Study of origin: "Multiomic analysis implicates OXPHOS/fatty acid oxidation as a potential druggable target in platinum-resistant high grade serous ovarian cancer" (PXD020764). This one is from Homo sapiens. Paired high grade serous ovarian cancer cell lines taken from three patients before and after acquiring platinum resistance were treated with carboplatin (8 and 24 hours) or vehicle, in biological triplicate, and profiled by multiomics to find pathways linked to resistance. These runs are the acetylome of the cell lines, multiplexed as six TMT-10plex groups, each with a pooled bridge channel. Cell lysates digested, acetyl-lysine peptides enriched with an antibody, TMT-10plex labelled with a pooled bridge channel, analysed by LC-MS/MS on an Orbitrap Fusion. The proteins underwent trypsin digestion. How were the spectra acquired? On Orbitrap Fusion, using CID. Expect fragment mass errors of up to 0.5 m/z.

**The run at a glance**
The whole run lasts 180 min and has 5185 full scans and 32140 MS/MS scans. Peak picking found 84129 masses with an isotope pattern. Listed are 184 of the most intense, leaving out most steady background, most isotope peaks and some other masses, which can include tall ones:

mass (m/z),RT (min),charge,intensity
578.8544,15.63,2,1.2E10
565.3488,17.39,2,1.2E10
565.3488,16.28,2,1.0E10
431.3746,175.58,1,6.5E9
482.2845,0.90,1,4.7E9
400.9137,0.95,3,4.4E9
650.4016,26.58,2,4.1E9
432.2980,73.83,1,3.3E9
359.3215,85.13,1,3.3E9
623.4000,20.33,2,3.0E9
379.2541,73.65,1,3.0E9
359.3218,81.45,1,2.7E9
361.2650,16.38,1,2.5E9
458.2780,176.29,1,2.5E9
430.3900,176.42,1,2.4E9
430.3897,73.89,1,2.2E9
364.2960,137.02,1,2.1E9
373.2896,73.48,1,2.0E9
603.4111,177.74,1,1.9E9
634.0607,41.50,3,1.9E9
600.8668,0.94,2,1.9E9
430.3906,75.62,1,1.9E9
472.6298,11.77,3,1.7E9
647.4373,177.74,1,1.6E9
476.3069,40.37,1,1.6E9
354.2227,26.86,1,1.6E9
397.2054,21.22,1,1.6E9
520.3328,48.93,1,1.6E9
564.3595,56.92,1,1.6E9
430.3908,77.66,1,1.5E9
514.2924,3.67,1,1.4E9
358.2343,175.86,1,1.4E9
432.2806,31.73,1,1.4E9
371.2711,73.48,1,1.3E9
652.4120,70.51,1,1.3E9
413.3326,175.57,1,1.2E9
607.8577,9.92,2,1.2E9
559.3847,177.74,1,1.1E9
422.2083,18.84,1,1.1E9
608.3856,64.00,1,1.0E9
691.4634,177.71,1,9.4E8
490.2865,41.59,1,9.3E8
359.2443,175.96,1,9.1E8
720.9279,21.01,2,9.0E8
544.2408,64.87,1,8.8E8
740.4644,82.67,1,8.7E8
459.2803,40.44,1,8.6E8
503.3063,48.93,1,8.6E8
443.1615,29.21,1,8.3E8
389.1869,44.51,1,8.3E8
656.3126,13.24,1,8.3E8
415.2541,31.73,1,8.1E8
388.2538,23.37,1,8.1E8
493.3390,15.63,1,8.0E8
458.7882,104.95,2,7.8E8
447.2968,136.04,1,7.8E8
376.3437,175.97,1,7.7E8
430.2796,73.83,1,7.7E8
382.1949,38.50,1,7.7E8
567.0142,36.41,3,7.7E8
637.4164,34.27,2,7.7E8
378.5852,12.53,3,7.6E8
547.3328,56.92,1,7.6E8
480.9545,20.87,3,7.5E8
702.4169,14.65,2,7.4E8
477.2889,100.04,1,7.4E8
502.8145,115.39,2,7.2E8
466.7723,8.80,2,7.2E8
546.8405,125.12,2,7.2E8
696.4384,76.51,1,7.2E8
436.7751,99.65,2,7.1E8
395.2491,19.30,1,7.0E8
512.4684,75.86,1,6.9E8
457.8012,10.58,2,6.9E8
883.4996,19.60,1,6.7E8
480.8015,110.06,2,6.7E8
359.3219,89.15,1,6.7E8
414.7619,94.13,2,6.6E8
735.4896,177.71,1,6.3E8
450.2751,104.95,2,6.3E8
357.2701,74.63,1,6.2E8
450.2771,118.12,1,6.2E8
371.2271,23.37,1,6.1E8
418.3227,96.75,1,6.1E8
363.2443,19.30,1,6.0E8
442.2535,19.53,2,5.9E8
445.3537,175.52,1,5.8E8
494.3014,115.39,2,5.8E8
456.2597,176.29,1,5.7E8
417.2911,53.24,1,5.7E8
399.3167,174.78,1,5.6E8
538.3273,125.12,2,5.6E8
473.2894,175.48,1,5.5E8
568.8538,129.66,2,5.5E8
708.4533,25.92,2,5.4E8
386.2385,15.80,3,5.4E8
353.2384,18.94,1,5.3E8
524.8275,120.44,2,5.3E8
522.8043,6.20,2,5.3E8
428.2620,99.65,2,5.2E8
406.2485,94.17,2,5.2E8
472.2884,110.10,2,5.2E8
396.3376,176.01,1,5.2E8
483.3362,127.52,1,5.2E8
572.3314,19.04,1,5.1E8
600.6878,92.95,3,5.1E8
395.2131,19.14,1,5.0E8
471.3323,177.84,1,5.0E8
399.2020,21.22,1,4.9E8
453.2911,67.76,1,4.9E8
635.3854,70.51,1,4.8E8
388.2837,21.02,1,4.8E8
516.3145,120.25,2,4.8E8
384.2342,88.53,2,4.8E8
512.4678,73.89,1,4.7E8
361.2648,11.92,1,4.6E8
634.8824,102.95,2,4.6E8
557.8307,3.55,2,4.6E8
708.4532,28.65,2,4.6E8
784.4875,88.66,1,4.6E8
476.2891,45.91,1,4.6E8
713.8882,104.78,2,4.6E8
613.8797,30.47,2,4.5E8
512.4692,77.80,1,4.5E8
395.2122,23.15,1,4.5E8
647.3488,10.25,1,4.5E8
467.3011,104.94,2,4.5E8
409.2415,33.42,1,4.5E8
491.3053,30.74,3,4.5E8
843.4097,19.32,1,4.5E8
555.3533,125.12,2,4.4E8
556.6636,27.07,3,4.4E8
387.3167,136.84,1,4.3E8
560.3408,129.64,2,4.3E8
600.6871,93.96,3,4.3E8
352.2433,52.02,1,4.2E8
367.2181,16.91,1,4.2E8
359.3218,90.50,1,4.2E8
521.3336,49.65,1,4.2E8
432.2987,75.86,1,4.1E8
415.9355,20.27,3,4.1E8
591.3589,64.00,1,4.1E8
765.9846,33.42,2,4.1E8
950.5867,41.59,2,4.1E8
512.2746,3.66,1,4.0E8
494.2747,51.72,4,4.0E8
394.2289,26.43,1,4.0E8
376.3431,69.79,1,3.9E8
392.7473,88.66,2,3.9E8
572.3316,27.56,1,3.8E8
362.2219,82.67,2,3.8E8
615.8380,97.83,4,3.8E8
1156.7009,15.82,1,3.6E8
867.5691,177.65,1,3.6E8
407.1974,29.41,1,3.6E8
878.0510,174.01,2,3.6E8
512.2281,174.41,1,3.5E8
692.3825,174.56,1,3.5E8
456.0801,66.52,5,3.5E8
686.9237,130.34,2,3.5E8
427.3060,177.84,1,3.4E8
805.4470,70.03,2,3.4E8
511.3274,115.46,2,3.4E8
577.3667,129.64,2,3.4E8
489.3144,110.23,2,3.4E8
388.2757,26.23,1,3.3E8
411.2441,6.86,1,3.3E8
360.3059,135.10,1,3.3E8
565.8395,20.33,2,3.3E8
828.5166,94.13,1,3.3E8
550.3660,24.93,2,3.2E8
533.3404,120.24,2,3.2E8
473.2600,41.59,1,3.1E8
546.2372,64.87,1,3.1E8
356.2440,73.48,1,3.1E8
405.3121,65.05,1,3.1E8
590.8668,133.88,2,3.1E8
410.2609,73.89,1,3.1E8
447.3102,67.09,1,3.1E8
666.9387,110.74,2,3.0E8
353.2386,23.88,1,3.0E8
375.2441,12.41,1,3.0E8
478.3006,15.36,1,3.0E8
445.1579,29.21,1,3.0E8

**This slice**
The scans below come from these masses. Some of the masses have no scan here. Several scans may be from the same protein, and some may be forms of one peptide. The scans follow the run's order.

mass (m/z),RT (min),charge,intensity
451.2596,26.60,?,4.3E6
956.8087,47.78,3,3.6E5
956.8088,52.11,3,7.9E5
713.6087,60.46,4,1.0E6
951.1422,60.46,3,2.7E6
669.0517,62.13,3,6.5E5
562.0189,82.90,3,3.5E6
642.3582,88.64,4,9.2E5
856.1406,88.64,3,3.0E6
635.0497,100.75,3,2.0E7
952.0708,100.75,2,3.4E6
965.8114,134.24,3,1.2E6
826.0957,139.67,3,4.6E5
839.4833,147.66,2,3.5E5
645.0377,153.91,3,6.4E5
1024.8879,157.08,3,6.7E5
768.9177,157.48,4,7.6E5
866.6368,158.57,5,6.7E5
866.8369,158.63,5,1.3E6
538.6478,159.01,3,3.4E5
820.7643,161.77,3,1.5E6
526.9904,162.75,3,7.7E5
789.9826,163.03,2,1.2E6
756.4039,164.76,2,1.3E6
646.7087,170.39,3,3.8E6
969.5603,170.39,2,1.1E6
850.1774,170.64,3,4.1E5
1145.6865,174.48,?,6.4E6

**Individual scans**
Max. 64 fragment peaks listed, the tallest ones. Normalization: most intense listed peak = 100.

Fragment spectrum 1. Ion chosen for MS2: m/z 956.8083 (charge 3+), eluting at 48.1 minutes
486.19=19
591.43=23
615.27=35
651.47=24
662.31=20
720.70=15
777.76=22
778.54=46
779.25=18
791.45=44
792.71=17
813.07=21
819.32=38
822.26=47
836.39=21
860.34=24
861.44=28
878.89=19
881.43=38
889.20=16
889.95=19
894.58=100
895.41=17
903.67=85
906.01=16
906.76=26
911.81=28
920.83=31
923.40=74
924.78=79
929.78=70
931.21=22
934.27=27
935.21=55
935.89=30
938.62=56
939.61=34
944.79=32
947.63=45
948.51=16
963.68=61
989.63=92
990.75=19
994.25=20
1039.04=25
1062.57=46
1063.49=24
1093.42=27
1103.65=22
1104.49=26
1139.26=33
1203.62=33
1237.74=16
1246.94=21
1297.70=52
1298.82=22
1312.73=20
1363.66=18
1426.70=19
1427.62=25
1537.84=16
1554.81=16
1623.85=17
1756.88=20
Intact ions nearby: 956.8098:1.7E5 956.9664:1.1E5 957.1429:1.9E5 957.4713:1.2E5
Top hit: (+229.16)-HQGVMVGM(+15.99)GQK(+42.01)DSYVGDEAQSK(+229.16) with an M+1 precursor
Assignment confidence: fairly high
Also possible: (+229.16)-HQGVM(+15.99)VGMGQK(+42.01)DSYVGDEAQSK(+229.16) with an M+1 precursor, very low
Same sequence; the site is what is uncertain.
From: Actin, cytoplasmic 2 (ACTG1, P63261) (or a close relative)
Explained peaks (top candidate): 591.43 -> y3, 651.47 -> b4, 662.31 -> y4, 720.70 -> b11^2, 778.54 -> b12^2, 791.45 -> y5, 813.07 -> b13-H2O^2, 822.26 -> b13^2, 881.43 -> b6, 894.58 -> b14-H2O^2, 903.67 -> b14^2, 938.62 -> b7, 939.61 -> b7+i, 963.68 -> y7, 994.25 -> y16^2, 1039.04 -> b17^2, 1062.57 -> y8, 1063.49 -> y8+i, 1103.65 -> b18^2, 1139.26 -> b19^2, 1237.74 -> b21-H2O^2, 1246.94 -> b21^2, 1312.73 -> y10, 1427.62 -> y11, 1537.84 -> b12-H2O

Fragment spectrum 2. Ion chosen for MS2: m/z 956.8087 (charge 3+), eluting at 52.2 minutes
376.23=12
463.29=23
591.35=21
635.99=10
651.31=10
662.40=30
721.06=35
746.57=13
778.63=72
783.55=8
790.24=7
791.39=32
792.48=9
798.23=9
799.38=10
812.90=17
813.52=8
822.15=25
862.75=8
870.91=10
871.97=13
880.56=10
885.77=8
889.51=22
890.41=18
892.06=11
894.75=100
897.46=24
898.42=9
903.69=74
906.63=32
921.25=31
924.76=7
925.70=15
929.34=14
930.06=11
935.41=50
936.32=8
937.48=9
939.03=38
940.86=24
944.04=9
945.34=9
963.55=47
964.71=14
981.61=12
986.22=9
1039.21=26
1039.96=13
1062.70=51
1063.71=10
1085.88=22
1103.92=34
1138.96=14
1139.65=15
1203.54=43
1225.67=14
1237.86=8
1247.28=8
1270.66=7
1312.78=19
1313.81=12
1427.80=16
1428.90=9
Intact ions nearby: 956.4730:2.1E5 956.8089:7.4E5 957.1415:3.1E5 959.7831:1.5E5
Top hit: (+229.16)-HQGVM(+15.99)VGMGQK(+42.01)DSYVGDEAQSK(+229.16) with an M+1 precursor
Assignment confidence: fairly high
Also possible: -
From: Actin, cytoplasmic 2 (ACTG1, P63261) (or a close relative)
Explained peaks: 376.23 -> y1, 463.29 -> y2, 591.35 -> y3, 635.99 -> b10^2 or b15^3, 651.31 -> b4, 662.40 -> y4, 721.06 -> b11^2, 778.63 -> b12^2, 790.24 -> y12-H2O^2, 791.39 -> y5, 792.48 -> y5+i, 799.38 -> y12^2, 812.90 -> b13-H2O^2, 822.15 -> b13^2, 880.56 -> b6-NH3, 889.51 -> y6-NH3, 892.06 -> y14^2, 897.46 -> b6, 898.42 -> b6+i, 903.69 -> b14^2, 906.63 -> y6, 937.48 -> b7-NH3, 944.04 -> b15-H2O^2, 963.55 -> y7, 964.71 -> y7+i, 981.61 -> b16^2, 986.22 -> y16^2, 1039.21 -> b17^2, 1062.70 -> y8, 1063.71 -> y8+i, 1103.92 -> b18^2, 1138.96 -> b19^2, 1203.54 -> b20^2, 1225.67 -> y9, 1270.66 -> b10, 1312.78 -> y10, 1313.81 -> y10+i, 1427.80 -> y11, 1428.90 -> y11+i

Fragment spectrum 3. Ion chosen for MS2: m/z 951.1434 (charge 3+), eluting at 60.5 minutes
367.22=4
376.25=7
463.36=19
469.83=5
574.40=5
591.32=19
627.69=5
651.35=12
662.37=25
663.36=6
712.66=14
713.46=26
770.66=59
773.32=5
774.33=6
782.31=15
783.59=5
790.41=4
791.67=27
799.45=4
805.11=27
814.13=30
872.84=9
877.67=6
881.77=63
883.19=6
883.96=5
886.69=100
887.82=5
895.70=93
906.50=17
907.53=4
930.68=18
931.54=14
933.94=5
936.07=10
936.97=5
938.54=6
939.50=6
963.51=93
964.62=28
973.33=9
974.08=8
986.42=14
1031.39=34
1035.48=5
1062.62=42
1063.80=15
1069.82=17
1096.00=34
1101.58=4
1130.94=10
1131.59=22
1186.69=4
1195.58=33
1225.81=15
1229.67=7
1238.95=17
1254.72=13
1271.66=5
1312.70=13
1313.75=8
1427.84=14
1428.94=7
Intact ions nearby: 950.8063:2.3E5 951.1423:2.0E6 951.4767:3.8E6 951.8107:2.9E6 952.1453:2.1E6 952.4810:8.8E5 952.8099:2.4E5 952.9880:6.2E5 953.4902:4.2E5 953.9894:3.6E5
Top hit: (+229.16)-HQGVMVGMGQK(+42.01)DSYVGDEAQSK(+229.16)
Assignment confidence: high
Also possible: -
From: Actin, cytoplasmic 2 (ACTG1, P63261) (or a close relative)
Explained peaks: 367.22 -> b1, 376.25 -> y1, 463.36 -> y2, 574.40 -> y3-NH3, 591.32 -> y3, 651.35 -> b4, 662.37 -> y4, 663.36 -> y4+i, 770.66 -> b12^2, 782.31 -> b5, 790.41 -> y12-H2O^2, 791.67 -> y5, 799.45 -> y12^2, 805.11 -> b13-H2O^2, 814.13 -> b13^2, 881.77 -> b6, 883.19 -> y14-H2O^2, 886.69 -> b14-H2O^2, 895.70 -> b14^2, 906.50 -> y6, 907.53 -> y6+i, 936.07 -> b15-H2O^2, 938.54 -> b7, 963.51 -> y7, 964.62 -> y7+i, 973.33 -> b16^2, 986.42 -> y16^2, 1031.39 -> b17^2, 1035.48 -> y17^2, 1062.62 -> y8, 1063.80 -> y8+i, 1069.82 -> b8, 1096.00 -> b18^2, 1130.94 -> b19^2, 1225.81 -> y9, 1229.67 -> b21-H2O^2, 1238.95 -> b21^2, 1254.72 -> b10, 1312.70 -> y10, 1313.75 -> y10+i, 1427.84 -> y11, 1428.94 -> y11+i

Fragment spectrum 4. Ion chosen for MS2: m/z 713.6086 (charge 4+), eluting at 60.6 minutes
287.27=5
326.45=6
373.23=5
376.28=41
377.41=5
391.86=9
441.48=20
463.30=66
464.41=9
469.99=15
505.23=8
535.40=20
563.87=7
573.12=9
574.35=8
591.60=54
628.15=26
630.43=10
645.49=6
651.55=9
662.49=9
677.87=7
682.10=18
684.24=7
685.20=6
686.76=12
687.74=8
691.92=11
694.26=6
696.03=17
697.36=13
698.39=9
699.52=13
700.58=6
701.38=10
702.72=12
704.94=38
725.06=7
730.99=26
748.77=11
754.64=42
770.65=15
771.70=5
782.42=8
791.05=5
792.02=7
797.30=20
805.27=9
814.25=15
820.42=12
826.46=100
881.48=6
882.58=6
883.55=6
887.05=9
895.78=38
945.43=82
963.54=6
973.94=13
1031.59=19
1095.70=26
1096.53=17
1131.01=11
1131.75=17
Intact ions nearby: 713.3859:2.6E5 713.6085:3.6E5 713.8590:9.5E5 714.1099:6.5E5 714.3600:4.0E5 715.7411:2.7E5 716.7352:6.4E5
The same neutral mass as scan 3, at another charge and at about the same time. Recurring here: that scan's b14^2, b18^2, b19^2, y1, y2, y3, y4 and y7.
Top hit: (+229.16)-HQGVMVGMGQK(+42.01)DSYVGDEAQSK(+229.16)
Assignment confidence: high
Also possible: -
From: Actin, cytoplasmic 2 (ACTG1, P63261) (or a close relative)
Explained peaks: 326.45 -> b4^2, 376.28 -> y1, 377.41 -> y1+i, 391.86 -> b5^2, 441.48 -> b6^2, 463.30 -> y2, 464.41 -> y2+i, 469.99 -> b7^2, 535.40 -> b8^2 or b3-NH3, 563.87 -> b9^2, 591.60 -> y3, 628.15 -> b10^2, 630.43 -> b15^3, 645.49 -> y4-NH3, 651.55 -> b4, 662.49 -> y4, 730.99 -> b18^3, 754.64 -> b19^3, 770.65 -> b12^2, 782.42 -> b5, 797.30 -> b20^3, 814.25 -> b13^2, 826.46 -> b21^3, 881.48 -> b6, 895.78 -> b14^2, 945.43 -> b15^2, 963.54 -> y7, 973.94 -> b16^2, 1095.70 -> b18^2, 1131.01 -> b19^2

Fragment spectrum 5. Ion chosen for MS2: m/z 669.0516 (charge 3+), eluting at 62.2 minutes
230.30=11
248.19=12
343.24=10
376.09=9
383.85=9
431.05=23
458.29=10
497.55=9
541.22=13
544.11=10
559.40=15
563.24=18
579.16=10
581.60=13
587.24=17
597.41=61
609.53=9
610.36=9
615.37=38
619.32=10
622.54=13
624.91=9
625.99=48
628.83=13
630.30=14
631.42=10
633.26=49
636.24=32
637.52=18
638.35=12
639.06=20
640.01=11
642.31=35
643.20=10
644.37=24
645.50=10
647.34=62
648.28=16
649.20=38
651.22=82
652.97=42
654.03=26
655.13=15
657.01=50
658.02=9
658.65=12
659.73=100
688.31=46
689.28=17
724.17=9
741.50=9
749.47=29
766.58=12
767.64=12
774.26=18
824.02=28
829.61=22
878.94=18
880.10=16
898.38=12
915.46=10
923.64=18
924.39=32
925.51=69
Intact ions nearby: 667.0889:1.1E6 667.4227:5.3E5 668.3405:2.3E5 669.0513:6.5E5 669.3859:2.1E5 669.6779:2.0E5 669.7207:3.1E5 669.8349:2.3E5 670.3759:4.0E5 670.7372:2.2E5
Top hit: (+229.16)-EVTEPLNLNPAK(+42.01)RPR
Assignment confidence: high
Also possible: -
From: N-acylneuraminate cytidylyltransferase (CMAS, Q8NFW8)
Explained peaks: 458.29 -> b2, 497.55 -> y8^2, 541.22 -> b3-H2O, 559.40 -> b3, 563.24 -> b8^2, 659.73 -> y11^2, 688.31 -> b4, 689.28 -> b4+i, 724.17 -> y12^2, 749.47 -> y6-NH3, 766.58 -> y6, 824.02 -> y14^2, 898.38 -> b6

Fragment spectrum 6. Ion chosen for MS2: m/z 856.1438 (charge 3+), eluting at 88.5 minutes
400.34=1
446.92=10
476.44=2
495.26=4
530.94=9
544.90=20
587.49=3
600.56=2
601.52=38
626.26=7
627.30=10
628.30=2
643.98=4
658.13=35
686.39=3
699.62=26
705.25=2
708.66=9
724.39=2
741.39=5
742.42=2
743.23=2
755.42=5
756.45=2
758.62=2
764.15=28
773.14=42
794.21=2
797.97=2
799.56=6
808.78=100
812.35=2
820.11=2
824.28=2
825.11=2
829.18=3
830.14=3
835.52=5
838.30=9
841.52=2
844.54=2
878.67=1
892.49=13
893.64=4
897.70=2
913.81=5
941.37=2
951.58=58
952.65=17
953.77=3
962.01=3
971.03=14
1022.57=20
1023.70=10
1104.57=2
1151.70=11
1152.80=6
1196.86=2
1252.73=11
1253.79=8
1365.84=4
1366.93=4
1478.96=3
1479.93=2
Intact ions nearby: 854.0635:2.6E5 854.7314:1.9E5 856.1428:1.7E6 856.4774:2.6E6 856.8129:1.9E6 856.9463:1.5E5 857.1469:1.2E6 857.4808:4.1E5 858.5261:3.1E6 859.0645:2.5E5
Top hit: (+229.16)-VAPEEHPVLLTEAPLNPK(+42.01)ANR
Assignment confidence: high
Also possible: -
From: Actin, cytoplasmic 2 (ACTG1, P63261) (or a close relative)
Explained peaks: 446.92 -> b6^2, 476.44 -> y8^2, 495.26 -> b7^2, 544.90 -> b8^2, 601.52 -> b9^2, 626.26 -> b4, 627.30 -> y5 or y11^2, 658.13 -> b10^2, 699.62 -> b11-H2O^2, 708.66 -> b11^2, 724.39 -> y6-NH3, 741.39 -> y6, 742.42 -> y6+i, 755.42 -> b5, 756.45 -> b5+i, 764.15 -> b12-H2O^2, 773.14 -> b12^2, 799.56 -> b13-H2O^2, 808.78 -> b13^2, 829.18 -> y15-H2O^2, 838.30 -> y15^2, 892.49 -> b6, 893.64 -> b6+i, 897.70 -> y16-H2O^2, 913.81 -> b15^2, 951.58 -> y8, 952.65 -> y8+i, 971.03 -> y17^2 or b16^2, 1022.57 -> y9, 1023.70 -> y9+i, 1151.70 -> y10, 1152.80 -> y10+i, 1252.73 -> y11, 1253.79 -> y11+i, 1365.84 -> y12, 1366.93 -> y12+i, 1478.96 -> y13, 1479.93 -> y13+i

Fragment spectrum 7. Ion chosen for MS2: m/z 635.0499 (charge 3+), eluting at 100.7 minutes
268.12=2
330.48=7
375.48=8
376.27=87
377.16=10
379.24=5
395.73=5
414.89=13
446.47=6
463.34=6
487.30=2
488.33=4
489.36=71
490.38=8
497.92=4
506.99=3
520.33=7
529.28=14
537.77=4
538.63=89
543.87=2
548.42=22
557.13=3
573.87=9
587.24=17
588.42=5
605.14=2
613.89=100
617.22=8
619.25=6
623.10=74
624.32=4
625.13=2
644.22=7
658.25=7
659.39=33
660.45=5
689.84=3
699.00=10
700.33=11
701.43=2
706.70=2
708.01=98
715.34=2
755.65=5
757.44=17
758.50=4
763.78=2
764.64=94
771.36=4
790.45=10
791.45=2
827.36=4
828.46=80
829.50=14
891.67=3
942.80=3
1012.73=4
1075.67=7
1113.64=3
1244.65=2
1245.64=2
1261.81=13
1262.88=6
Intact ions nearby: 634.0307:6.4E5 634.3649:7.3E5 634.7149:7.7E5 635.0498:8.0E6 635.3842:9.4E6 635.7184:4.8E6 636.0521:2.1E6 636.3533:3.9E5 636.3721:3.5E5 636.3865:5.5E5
Top hit: (+229.16)-EITALAPSTMK(+42.01)IK(+229.16)
Assignment confidence: high
Also possible: -
From: Actin, cytoplasmic 2 (ACTG1, P63261) (or a close relative)
Explained peaks: 376.27 -> y1, 377.16 -> y1+i, 395.73 -> y4^2, 414.89 -> b6^2, 463.34 -> b7^2, 489.36 -> y2, 490.38 -> y2+i, 497.92 -> b8-H2O^2, 506.99 -> b8^2, 529.28 -> y7-H2O^2, 538.63 -> y7^2, 548.42 -> b9-H2O^2, 573.87 -> y8^2, 613.89 -> b10-H2O^2, 623.10 -> b10^2, 644.22 -> b4, 659.39 -> y3, 660.45 -> y3+i, 699.00 -> b11-H2O^2, 708.01 -> b11^2, 757.44 -> b5, 758.50 -> b5+i, 764.64 -> b12^2, 790.45 -> y4, 791.45 -> y4+i, 828.46 -> b6, 829.50 -> b6+i, 891.67 -> y5, 1075.67 -> y7, 1113.64 -> b9, 1244.65 -> b10, 1245.64 -> b10+i

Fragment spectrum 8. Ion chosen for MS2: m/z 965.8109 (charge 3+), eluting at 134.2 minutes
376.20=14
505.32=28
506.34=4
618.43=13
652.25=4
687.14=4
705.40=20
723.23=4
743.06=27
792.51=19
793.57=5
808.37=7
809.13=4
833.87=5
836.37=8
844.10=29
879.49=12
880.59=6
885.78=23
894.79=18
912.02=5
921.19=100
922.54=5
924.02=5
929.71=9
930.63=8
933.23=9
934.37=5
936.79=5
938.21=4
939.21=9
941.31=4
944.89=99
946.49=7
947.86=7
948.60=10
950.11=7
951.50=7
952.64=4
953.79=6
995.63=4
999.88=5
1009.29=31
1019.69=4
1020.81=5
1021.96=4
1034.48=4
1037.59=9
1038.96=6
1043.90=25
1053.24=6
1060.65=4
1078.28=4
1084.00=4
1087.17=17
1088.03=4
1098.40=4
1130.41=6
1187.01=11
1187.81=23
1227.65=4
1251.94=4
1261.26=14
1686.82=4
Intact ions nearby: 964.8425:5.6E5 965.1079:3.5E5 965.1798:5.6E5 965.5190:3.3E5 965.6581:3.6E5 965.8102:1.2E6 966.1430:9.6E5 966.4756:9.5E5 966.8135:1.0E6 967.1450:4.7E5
Top hit: (+229.16)-C(+57.02)YVALDFEQEMATAASSSSLEK(+229.16)
Assignment confidence: high
Also possible: -
From: Actin, cytoplasmic 2 (ACTG1, P63261) (or a close relative)
Explained peaks: 376.20 -> y1, 505.32 -> y2, 506.34 -> y2+i, 618.43 -> y3, 652.25 -> b3, 705.40 -> y4, 723.23 -> b4, 743.06 -> b10^2, 792.51 -> y5, 793.57 -> y5+i, 836.37 -> b5, 844.10 -> b12^2, 879.49 -> y6, 880.59 -> y6+i, 894.79 -> b13^2, 921.19 -> b14-H2O^2, 929.71 -> b14^2, 948.60 -> y7-H2O, 951.50 -> b6, 952.64 -> b6+i, 1009.29 -> b16^2, 1037.59 -> y8, 1087.17 -> y18^2 or b18-H2O^2, 1098.40 -> b7, 1187.01 -> b20-H2O^2, 1227.65 -> b8, 1686.82 -> b12

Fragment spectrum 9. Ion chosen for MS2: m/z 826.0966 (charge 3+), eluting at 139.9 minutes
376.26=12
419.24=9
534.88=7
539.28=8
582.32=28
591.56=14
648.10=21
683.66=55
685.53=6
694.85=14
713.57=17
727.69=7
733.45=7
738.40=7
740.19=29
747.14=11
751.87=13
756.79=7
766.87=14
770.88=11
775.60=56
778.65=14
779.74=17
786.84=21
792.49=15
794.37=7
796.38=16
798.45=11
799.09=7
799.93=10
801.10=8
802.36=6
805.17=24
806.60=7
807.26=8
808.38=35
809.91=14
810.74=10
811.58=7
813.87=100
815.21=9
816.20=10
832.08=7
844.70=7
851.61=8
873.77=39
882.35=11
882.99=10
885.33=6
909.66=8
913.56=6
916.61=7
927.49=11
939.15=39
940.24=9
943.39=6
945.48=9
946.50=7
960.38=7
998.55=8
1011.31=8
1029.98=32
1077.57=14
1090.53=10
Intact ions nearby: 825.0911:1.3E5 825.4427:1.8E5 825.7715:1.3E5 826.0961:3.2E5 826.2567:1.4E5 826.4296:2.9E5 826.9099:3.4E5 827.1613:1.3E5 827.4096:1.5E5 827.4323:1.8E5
Top hit: (+229.16)-QNEQMHALLAIALTMYPM(+15.99)R
Assignment confidence: high
Also possible: -
From: Eukaryotic translation initiation factor 3 subunit L (EIF3L, Q9Y262)
Explained peaks: 419.24 -> y3, 534.88 -> b7^2, 582.32 -> y4, 648.10 -> b9^2, 683.66 -> b10^2, 713.57 -> y5, 740.19 -> b11^2, 775.60 -> b12^2, 796.38 -> y6-H2O, 832.08 -> b13^2, 882.99 -> b14^2, 927.49 -> y7, 998.55 -> y8, 1029.98 -> b16^2

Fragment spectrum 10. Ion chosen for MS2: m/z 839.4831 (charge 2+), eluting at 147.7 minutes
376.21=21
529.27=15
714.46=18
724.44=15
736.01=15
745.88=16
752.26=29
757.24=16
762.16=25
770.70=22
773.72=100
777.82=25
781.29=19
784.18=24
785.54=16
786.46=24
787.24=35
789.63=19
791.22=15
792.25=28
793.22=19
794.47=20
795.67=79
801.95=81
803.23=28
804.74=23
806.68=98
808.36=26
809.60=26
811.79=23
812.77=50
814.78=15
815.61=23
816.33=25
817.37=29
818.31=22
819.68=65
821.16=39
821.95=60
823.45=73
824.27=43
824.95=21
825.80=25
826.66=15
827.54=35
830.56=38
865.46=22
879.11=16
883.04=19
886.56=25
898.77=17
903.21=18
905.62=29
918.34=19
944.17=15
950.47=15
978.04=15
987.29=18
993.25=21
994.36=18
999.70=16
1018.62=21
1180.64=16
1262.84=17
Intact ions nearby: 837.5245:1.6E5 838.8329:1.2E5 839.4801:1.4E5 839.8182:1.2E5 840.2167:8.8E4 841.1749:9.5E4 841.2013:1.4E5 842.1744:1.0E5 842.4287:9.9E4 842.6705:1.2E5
Top hit: (+229.16)-SVLMLIIC(+57.02)SSAVR
Assignment confidence: fairly high
Also possible: -
From: Protein CMSS1 (CMSS1, Q9BQ75)
Explained peaks: 529.27 -> b3, 773.72 -> b5, 830.56 -> precursor-H2O^2, 886.56 -> b6, 905.62 -> y8, 999.70 -> b7, 1018.62 -> y9, 1262.84 -> y11

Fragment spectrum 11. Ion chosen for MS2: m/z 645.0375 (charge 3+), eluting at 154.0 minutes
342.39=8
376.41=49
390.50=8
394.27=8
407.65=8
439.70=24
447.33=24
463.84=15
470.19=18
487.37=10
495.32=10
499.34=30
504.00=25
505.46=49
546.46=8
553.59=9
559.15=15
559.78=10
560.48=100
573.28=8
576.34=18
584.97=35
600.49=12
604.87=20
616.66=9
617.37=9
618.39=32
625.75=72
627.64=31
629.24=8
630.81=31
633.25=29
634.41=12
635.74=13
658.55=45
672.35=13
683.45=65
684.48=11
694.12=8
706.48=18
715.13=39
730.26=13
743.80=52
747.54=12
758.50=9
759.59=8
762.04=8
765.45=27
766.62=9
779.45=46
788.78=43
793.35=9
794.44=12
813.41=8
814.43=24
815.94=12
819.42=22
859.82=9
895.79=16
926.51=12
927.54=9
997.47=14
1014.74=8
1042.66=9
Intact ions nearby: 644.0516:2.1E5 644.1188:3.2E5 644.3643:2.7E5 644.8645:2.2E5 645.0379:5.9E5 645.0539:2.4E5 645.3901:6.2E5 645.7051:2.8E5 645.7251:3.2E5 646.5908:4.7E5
Top hit: (+229.16)-LMAAYVQLMPALVQR
Assignment confidence: fairly high
Also possible: -
From: Mitochondrial import inner membrane translocase subunit Tim10 B (TIMM10B, Q9Y5J6)
Explained peaks: 342.39 -> y6^2, 407.65 -> y7^2, 504.00 -> b7^2, 560.48 -> b8^2, 625.75 -> b9^2, 683.45 -> y6, 684.48 -> y6+i, 779.45 -> b5, 814.43 -> y7, 815.94 -> b13^2

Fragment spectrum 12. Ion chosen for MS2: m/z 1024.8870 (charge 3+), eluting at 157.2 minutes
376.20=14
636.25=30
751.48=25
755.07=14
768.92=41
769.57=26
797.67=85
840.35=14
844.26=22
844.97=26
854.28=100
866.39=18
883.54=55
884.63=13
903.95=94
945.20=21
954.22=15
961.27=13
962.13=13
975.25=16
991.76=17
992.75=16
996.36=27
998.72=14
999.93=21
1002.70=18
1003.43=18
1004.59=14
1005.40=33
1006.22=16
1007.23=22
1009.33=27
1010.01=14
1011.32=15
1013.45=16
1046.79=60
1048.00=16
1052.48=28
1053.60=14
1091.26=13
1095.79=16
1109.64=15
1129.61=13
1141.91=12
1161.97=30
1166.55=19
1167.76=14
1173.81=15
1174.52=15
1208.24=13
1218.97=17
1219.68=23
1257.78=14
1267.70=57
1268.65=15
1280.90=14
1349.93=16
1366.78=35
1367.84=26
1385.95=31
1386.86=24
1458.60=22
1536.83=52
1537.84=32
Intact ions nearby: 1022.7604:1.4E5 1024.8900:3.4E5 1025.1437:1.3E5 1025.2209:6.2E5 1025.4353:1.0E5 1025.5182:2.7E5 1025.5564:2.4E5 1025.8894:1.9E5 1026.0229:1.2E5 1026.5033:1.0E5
Top hit: (+229.16)-GILTLK(+42.01)YPIEHGIVTNWDDMEK(+229.16)
Assignment confidence: high
Also possible: -
From: Actin, cytoplasmic 2 (ACTG1, P63261) (or a close relative)
Explained peaks: 376.20 -> y1, 636.25 -> y3 or b9^2, 751.48 -> y4, 768.92 -> y11^2 or b11^2, 797.67 -> b12^2, 854.28 -> b13^2 or y19^3, 866.39 -> y5, 903.95 -> b14^2, 945.20 -> b15-H2O^2, 954.22 -> b15^2, 1007.23 -> y15^2, 1011.32 -> b16^2, 1052.48 -> y6, 1053.60 -> y6+i, 1161.97 -> b18^2, 1166.55 -> y7, 1173.81 -> y17^2, 1267.70 -> y8, 1268.65 -> y8+i, 1280.90 -> y19^2, 1366.78 -> y9, 1367.84 -> y9+i, 1536.83 -> y11, 1537.84 -> y11+i

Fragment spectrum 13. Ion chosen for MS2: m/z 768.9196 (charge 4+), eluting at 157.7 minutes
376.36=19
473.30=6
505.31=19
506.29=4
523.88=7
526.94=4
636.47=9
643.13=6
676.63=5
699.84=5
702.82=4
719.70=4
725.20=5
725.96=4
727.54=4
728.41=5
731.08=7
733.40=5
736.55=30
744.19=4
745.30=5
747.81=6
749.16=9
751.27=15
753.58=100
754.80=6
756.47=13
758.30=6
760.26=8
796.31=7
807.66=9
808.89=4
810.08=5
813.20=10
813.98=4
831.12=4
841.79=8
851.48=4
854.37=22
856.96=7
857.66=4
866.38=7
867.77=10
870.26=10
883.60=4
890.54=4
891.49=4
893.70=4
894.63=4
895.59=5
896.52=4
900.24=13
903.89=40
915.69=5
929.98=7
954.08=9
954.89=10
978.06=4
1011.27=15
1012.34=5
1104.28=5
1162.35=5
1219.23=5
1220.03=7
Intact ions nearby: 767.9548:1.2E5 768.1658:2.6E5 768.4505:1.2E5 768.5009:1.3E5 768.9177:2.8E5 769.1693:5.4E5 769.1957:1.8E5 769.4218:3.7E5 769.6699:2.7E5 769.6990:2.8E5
Same neutral mass as scan 12, in a different charge state and at about the same time. Shared peaks include scan 12's b14^2, b15^2, b16^2, y1, y4 and y5.
Top hit: (+229.16)-GILTLK(+42.01)YPIEHGIVTNWDDMEK(+229.16)
Assignment confidence: high
Also possible: -
From: Actin, cytoplasmic 2 (ACTG1, P63261) (or a close relative)
Explained peaks: 376.36 -> y1, 505.31 -> y2, 506.29 -> y2+i, 727.54 -> b5, 733.40 -> y4-H2O, 736.55 -> b17^3, 751.27 -> y4, 813.20 -> b19^3, 854.37 -> b13^2 or y19^3, 866.38 -> y5, 900.24 -> b21^3, 903.89 -> b14^2, 954.08 -> b15^2, 1011.27 -> b16^2, 1104.28 -> b17^2, 1219.23 -> b19^2

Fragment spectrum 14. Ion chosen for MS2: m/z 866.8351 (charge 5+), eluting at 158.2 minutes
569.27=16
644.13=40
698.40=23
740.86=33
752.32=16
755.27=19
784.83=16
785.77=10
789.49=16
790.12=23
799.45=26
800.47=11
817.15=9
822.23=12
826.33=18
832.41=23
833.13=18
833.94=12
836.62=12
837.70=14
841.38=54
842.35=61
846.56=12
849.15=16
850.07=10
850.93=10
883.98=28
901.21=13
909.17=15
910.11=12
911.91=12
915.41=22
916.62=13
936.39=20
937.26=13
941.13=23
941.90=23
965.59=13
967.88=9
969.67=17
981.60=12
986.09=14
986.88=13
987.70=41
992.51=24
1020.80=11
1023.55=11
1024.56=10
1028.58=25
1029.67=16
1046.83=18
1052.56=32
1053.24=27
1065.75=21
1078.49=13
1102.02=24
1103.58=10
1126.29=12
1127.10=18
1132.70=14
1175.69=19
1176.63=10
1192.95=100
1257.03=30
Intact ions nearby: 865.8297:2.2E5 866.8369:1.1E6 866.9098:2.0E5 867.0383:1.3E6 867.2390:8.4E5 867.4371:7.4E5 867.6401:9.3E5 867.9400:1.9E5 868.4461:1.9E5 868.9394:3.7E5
Top hit: (+229.16)-NYNMYIFPVHWQFGQ(+0.98)LDQHPIDGYLSHTELAPLR
Assignment confidence: low
Also possible: (+229.16)-NYNMYIFPVHWQFGQLDQHPIDGYLSHTELAPLR with an M+1 precursor, very low; (+229.16)-NYNMYIFPVHWQ(+0.98)FGQLDQHPIDGYLSHTELAPLR, very low; (+229.16)-NYNMYIFPVHWQFGQLDQ(+0.98)HPIDGYLSHTELAPLR, very low
From: SPARC (SPARC, P09486)
Explained peaks (top candidate): 569.27 -> y5, 698.40 -> y6, 752.32 -> b4, 799.45 -> y7, 800.47 -> y7+i, 841.38 -> y15^2, 911.91 -> b12^2, 915.41 -> b5, 1023.55 -> y9, 1028.58 -> b6, 1029.67 -> b6+i, 1052.56 -> y27^3, 1078.49 -> b15^2, 1192.95 -> b17^2, 1257.03 -> b18^2

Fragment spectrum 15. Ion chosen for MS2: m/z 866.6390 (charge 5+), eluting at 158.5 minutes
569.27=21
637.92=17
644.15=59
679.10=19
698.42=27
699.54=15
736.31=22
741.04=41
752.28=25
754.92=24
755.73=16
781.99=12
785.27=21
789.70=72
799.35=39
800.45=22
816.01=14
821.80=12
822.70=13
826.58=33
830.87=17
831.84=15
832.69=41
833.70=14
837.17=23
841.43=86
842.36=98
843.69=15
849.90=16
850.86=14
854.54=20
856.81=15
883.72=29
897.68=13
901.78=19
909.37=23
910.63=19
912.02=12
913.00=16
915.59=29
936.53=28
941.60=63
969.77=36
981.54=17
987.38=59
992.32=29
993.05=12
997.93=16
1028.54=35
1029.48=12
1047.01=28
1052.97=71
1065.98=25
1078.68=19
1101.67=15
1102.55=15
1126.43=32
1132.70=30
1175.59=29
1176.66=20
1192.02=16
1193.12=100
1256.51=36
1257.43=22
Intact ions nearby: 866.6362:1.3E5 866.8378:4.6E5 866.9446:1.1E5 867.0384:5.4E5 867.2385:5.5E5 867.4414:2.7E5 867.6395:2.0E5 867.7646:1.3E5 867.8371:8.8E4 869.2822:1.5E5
Top hit: (+229.16)-NYNMYIFPVHWQFGQLDQHPIDGYLSHTELAPLR
Assignment confidence: fairly high
Also possible: -
From: SPARC (SPARC, P09486)
Explained peaks: 698.42 -> y6, 699.54 -> y6+i, 752.28 -> b4, 754.92 -> b10^2, 799.35 -> y7, 800.45 -> y7+i, 841.43 -> y15^2, 912.02 -> b12^2, 936.53 -> y8, 1028.54 -> b6, 1029.48 -> b6+i, 1175.59 -> b7, 1176.66 -> b7+i, 1192.02 -> b17^2, 1256.51 -> b18^2

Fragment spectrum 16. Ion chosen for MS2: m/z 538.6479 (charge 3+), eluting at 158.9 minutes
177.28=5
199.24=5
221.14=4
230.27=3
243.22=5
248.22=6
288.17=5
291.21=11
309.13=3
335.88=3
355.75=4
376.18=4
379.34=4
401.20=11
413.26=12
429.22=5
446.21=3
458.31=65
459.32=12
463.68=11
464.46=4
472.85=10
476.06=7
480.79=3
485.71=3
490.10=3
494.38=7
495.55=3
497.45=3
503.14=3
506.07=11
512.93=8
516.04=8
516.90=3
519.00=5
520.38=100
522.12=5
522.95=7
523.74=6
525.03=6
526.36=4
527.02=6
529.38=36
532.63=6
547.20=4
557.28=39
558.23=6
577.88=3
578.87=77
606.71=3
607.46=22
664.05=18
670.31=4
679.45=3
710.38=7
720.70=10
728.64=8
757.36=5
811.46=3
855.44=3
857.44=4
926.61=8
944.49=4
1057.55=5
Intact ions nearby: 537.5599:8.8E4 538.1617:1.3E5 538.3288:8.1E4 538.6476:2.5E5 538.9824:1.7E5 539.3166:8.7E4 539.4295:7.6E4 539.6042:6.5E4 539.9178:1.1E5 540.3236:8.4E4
Top hit: (+229.16)-M(+15.99)LGYFSLVGLLR
Assignment confidence: high
Also possible: -
From: Eukaryotic translation initiation factor 3 subunit L (EIF3L, Q9Y262)
Explained peaks: 288.17 -> y2, 335.88 -> y6^2, 379.34 -> y7^2, 401.20 -> y3, 458.31 -> y4, 459.32 -> y4+i, 463.68 -> b6-H2O^2, 472.85 -> b6^2, 520.38 -> b7-H2O^2, 529.38 -> b7^2, 547.20 -> b3, 557.28 -> y5, 558.23 -> y5+i, 578.87 -> b8^2, 607.46 -> b9^2, 664.05 -> b10^2, 670.31 -> y6, 710.38 -> b4, 720.70 -> b11^2, 757.36 -> y7, 857.44 -> b5, 944.49 -> b6, 1057.55 -> b7

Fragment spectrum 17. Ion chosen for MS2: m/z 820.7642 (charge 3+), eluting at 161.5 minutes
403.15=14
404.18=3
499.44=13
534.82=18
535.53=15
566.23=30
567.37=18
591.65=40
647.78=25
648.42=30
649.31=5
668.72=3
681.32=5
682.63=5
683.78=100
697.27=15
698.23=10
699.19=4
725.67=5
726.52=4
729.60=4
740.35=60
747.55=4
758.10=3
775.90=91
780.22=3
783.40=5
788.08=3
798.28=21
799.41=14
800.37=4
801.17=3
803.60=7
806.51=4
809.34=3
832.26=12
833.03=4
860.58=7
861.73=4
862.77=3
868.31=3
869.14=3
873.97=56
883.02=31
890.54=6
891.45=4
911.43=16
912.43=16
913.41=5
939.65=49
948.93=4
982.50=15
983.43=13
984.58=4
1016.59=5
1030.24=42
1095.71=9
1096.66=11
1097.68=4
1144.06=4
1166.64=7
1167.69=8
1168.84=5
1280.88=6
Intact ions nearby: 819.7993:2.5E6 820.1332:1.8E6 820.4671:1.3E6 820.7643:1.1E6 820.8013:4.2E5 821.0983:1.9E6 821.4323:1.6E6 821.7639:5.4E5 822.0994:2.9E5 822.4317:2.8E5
Relative to scan 9, this peptide measures about 16.00 Da lighter. The peaks in common include that scan's b7^2, b9^2, b10^2, b11^2, b12^2 and b13^2. Moved by the same mass: scan 9's y3 to 403.15, y4 to 566.23, y5 to 697.27, y7 to 911.43, y8 to 982.50.
Top hit: (+229.16)-QNEQMHALLAIALTMYPMR
Assignment confidence: high
Also possible: -
From: Eukaryotic translation initiation factor 3 subunit L (EIF3L, Q9Y262)
Explained peaks: 403.15 -> y3, 404.18 -> y3+i, 499.44 -> b6^2, 534.82 -> b7^2, 566.23 -> y4, 591.65 -> b8^2, 647.78 -> b9^2, 683.78 -> b10^2, 697.27 -> y5, 740.35 -> b11^2, 775.90 -> b12^2, 780.22 -> y6-H2O, 798.28 -> y6, 799.41 -> y6+i, 832.26 -> b13^2, 873.97 -> b14-H2O^2 or b14-NH3^2, 911.43 -> y7, 982.50 -> y8, 1166.64 -> y10

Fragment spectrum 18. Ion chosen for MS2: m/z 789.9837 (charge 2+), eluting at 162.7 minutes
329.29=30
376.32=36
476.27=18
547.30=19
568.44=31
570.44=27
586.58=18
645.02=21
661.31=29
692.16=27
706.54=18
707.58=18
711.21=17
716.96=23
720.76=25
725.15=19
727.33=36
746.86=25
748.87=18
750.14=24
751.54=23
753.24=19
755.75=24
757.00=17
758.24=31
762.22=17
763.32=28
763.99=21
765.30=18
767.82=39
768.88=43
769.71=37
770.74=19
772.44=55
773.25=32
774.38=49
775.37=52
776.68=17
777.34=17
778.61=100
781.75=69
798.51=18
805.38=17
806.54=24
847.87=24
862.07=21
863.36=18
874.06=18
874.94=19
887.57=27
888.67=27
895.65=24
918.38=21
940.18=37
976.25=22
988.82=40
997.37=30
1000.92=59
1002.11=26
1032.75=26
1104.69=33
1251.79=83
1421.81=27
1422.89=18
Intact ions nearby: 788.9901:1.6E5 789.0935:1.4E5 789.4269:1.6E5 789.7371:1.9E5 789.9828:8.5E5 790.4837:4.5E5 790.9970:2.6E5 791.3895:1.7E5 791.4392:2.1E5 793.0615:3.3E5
Top hit: (+229.16)-VFANILLYIQR
Assignment confidence: high
Also possible: -
From: Eukaryotic translation initiation factor 3 subunit L (EIF3L, Q9Y262)
Explained peaks: 329.29 -> b1, 476.27 -> b2, 547.30 -> b3, 661.31 -> b4, 692.16 -> y5, 774.38 -> b5, 781.75 -> precursor-NH3^2, 805.38 -> y6, 887.57 -> b6, 918.38 -> y7, 1032.75 -> y8

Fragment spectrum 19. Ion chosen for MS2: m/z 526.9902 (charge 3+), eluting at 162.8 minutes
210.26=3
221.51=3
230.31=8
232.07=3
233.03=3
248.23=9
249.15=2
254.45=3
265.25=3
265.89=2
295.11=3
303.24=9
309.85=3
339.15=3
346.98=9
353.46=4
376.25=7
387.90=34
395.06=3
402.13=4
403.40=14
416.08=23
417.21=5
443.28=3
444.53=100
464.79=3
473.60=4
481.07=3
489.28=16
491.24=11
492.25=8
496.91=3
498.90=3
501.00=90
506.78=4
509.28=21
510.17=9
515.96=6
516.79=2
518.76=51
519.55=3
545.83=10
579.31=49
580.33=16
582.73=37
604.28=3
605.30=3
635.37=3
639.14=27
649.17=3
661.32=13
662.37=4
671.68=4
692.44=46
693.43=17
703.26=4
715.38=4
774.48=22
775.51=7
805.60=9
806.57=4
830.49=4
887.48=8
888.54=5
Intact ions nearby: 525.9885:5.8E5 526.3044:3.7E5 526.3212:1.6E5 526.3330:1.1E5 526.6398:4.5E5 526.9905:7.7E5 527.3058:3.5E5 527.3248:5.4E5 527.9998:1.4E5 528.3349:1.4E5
The same neutral mass as scan 18, in a different charge state and at about the same time. Recurring here: that scan's b4, b5, b6, y5 and y6.
Top hit: (+229.16)-VFANILLYIQR
Assignment confidence: high
Also possible: -
From: Eukaryotic translation initiation factor 3 subunit L (EIF3L, Q9Y262)
Explained peaks: 303.24 -> y2, 346.98 -> y5^2, 387.90 -> b5^2, 403.40 -> y6^2, 416.08 -> y3, 417.21 -> y3+i, 444.53 -> b6^2, 501.00 -> b7^2, 579.31 -> y4, 580.33 -> y4+i, 582.73 -> b8^2, 639.14 -> b9^2, 661.32 -> b4, 662.37 -> b4+i, 692.44 -> y5, 693.43 -> y5+i, 774.48 -> b5, 775.51 -> b5+i, 805.60 -> y6, 806.57 -> y6+i, 887.48 -> b6, 888.54 -> b6+i

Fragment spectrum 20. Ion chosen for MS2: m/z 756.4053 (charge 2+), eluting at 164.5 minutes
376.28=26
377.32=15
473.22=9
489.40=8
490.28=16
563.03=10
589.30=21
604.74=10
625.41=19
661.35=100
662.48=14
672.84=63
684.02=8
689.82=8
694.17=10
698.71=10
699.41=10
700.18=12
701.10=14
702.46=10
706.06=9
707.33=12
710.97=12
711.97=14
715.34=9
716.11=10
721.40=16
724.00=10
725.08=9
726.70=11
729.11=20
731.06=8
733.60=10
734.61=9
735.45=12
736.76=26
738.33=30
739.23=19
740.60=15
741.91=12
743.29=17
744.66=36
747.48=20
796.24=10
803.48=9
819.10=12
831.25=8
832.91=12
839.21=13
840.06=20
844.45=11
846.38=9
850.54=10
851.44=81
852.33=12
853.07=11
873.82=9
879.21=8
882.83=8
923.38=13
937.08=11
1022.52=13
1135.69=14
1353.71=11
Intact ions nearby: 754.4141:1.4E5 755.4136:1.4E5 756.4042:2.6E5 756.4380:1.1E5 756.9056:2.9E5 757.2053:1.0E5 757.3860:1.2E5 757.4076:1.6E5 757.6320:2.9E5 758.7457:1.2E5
Top hit: (+229.16)-FLVFDWNWR
Assignment confidence: fairly high
Also possible: -
From: Protein CMSS1 (CMSS1, Q9BQ75)
Explained peaks: 490.28 -> b2, 589.30 -> b3, 661.35 -> y4, 662.48 -> y4+i, 747.48 -> precursor-H2O^2, 851.44 -> b5, 852.33 -> b5+i, 923.38 -> y6, 1022.52 -> y7, 1135.69 -> y8

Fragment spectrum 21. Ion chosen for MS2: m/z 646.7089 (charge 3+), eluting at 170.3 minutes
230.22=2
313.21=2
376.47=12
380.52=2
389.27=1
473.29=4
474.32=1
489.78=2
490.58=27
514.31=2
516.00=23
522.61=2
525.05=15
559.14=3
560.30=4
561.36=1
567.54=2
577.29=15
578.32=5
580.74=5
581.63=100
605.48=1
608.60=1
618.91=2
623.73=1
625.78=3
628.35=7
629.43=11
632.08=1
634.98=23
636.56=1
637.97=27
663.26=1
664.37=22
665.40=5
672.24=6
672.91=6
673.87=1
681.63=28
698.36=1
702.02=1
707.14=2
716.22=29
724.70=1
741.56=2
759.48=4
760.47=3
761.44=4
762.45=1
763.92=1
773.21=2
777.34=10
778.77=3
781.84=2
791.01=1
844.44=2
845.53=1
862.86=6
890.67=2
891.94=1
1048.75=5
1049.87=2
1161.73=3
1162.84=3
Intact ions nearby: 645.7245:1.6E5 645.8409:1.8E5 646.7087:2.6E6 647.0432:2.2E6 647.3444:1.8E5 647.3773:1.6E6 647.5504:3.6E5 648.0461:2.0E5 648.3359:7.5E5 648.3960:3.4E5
Top hit: (+229.16)-FEAALTWILSSNK(+229.16)
Assignment confidence: high
Also possible: -
From: LEM domain-containing protein 2 (LEMD2, Q8NC56)
Explained peaks: 376.47 -> y1, 473.29 -> y2-NH3, 474.32 -> y2-NH3+i, 490.58 -> y2, 516.00 -> b7-H2O^2, 525.05 -> b7^2, 577.29 -> y3 or b3, 581.63 -> b8^2, 637.97 -> b9^2, 664.37 -> y4, 665.40 -> y4+i, 681.63 -> y10^2 or b10^2, 759.48 -> y5-H2O, 761.44 -> b5, 762.45 -> b5+i, 777.34 -> y5, 844.44 -> b6-H2O, 845.53 -> b6-H2O+i, 890.67 -> y6, 1048.75 -> b7, 1049.87 -> b7+i, 1161.73 -> b8

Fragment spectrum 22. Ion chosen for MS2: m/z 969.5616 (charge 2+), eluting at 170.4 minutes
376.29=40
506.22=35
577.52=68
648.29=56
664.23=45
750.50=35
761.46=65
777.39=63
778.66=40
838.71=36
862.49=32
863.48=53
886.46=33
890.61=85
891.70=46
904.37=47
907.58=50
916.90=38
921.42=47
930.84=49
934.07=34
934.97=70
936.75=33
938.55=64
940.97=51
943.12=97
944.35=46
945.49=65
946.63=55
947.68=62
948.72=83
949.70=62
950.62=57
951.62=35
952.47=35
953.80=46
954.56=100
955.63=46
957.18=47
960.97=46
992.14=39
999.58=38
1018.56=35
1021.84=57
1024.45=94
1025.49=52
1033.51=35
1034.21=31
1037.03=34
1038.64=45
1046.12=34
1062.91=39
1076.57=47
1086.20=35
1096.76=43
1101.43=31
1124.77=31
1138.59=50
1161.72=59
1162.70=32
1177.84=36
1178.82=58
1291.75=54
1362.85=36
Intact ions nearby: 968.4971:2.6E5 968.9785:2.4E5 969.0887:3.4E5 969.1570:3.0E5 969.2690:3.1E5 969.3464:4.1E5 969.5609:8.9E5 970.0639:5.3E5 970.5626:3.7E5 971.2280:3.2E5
Same neutral mass as scan 21, in a different charge state and at about the same time. Recurring here: scan 21's b5, b8, y1, y5 and y6.
Top hit: (+229.16)-FEAALTWILSSNK(+229.16)
Assignment confidence: high
Also possible: -
From: LEM domain-containing protein 2 (LEMD2, Q8NC56)
Explained peaks: 376.29 -> y1, 506.22 -> b2, 577.52 -> y3 or b3, 648.29 -> b4, 761.46 -> b5, 777.39 -> y5, 862.49 -> b6, 890.61 -> y6, 891.70 -> y6+i, 960.97 -> precursor-H2O^2, 1076.57 -> y7, 1161.72 -> b8, 1162.70 -> b8+i, 1177.84 -> y8

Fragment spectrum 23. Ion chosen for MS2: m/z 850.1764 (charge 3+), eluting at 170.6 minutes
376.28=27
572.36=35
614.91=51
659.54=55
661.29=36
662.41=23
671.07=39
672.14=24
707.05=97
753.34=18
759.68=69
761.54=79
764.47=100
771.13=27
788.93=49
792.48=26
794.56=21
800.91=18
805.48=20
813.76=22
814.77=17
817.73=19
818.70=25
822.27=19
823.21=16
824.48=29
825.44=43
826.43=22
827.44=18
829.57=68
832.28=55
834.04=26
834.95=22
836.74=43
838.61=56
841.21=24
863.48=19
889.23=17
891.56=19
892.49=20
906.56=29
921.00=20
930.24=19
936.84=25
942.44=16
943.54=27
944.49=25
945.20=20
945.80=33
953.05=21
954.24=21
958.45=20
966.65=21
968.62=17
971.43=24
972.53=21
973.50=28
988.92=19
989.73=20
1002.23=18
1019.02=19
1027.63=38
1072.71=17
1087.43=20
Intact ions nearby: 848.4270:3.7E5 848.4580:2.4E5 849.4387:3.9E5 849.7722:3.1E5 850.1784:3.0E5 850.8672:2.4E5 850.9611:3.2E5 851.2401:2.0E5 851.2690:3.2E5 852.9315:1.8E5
Top hit: (+229.16)-LIVIGFISGYQTPTGLSPVK(+229.16)
Assignment confidence: fairly high
Also possible: -
From: Prostaglandin reductase 3 (PTGR3, Q8N4Q0)
Explained peaks: 376.28 -> y1, 572.36 -> y3, 659.54 -> y4, 761.54 -> b12^2, 829.57 -> y6, 889.23 -> b15^2, 945.80 -> b16^2, 1027.63 -> y8, 1072.71 -> b8, 1087.43 -> b19^2

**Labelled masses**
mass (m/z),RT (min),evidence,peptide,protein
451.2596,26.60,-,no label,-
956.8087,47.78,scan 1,(+229.16)-HQGVMVGM(+15.99)GQK(+42.01)DSYVGDEAQSK(+229.16) with an M+1 precursor (site uncertain),ACTG1 (or a close relative)
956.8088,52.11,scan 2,(+229.16)-HQGVM(+15.99)VGMGQK(+42.01)DSYVGDEAQSK(+229.16) with an M+1 precursor,ACTG1 (or a close relative)
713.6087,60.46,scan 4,(+229.16)-HQGVMVGMGQK(+42.01)DSYVGDEAQSK(+229.16),ACTG1 (or a close relative)
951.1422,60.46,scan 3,(+229.16)-HQGVMVGMGQK(+42.01)DSYVGDEAQSK(+229.16),ACTG1 (or a close relative)
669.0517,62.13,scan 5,(+229.16)-EVTEPLNLNPAK(+42.01)RPR,CMAS
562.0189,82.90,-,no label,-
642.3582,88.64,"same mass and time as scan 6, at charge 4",(+229.16)-VAPEEHPVLLTEAPLNPK(+42.01)ANR,ACTG1 (or a close relative)
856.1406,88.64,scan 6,(+229.16)-VAPEEHPVLLTEAPLNPK(+42.01)ANR,ACTG1 (or a close relative)
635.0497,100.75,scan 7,(+229.16)-EITALAPSTMK(+42.01)IK(+229.16),ACTG1 (or a close relative)
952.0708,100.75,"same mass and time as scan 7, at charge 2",(+229.16)-EITALAPSTMK(+42.01)IK(+229.16),ACTG1 (or a close relative)
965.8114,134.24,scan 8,(+229.16)-C(+57.02)YVALDFEQEMATAASSSSLEK(+229.16),ACTG1 (or a close relative)
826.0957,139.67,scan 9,(+229.16)-QNEQMHALLAIALTMYPM(+15.99)R,EIF3L
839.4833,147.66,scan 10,(+229.16)-SVLMLIIC(+57.02)SSAVR,CMSS1
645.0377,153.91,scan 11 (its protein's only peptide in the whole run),(+229.16)-LMAAYVQLMPALVQR,TIMM10B (rests on one peptide)
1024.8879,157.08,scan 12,(+229.16)-GILTLK(+42.01)YPIEHGIVTNWDDMEK(+229.16),ACTG1 (or a close relative)
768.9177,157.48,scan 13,(+229.16)-GILTLK(+42.01)YPIEHGIVTNWDDMEK(+229.16),ACTG1 (or a close relative)
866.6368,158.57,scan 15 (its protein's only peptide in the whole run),(+229.16)-NYNMYIFPVHWQFGQLDQHPIDGYLSHTELAPLR,SPARC (rests on one peptide)
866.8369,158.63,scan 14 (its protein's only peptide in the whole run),(+229.16)-NYNMYIFPVHWQFGQ(+0.98)LDQHPIDGYLSHTELAPLR (modification uncertain),SPARC (rests on one peptide)
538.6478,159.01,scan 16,(+229.16)-M(+15.99)LGYFSLVGLLR,EIF3L
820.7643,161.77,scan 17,(+229.16)-QNEQMHALLAIALTMYPMR,EIF3L
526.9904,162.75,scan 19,(+229.16)-VFANILLYIQR,EIF3L
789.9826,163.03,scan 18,(+229.16)-VFANILLYIQR,EIF3L
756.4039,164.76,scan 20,(+229.16)-FLVFDWNWR,CMSS1
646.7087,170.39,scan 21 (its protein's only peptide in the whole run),(+229.16)-FEAALTWILSSNK(+229.16),LEMD2 (rests on one peptide)
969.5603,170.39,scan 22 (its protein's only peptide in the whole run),(+229.16)-FEAALTWILSSNK(+229.16),LEMD2 (rests on one peptide)
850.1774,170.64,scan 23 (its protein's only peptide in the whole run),(+229.16)-LIVIGFISGYQTPTGLSPVK(+229.16),PTGR3 (rests on one peptide)
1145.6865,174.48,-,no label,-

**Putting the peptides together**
- Scans 1, 2, 3, 4, 6, 7, 8, 12 and 13: 5 peptides of Actin, cytoplasmic 2 (ACTG1, P63261). These scans cover residues 40-61, 63-84, 96-116, 217-238 and 316-328 of its 375 residues. Each could also come from a close relative.
- Scans 9, 16, 17, 18 and 19: 3 peptides of Eukaryotic translation initiation factor 3 subunit L (EIF3L, Q9Y262). These scans cover residues 268-279, 335-345 and 363-381 of its 564 residues.
- Scans 10 and 20: 2 peptides of Protein CMSS1 (CMSS1, Q9BQ75). These scans cover residues 155-167 and 232-240 of its 279 residues.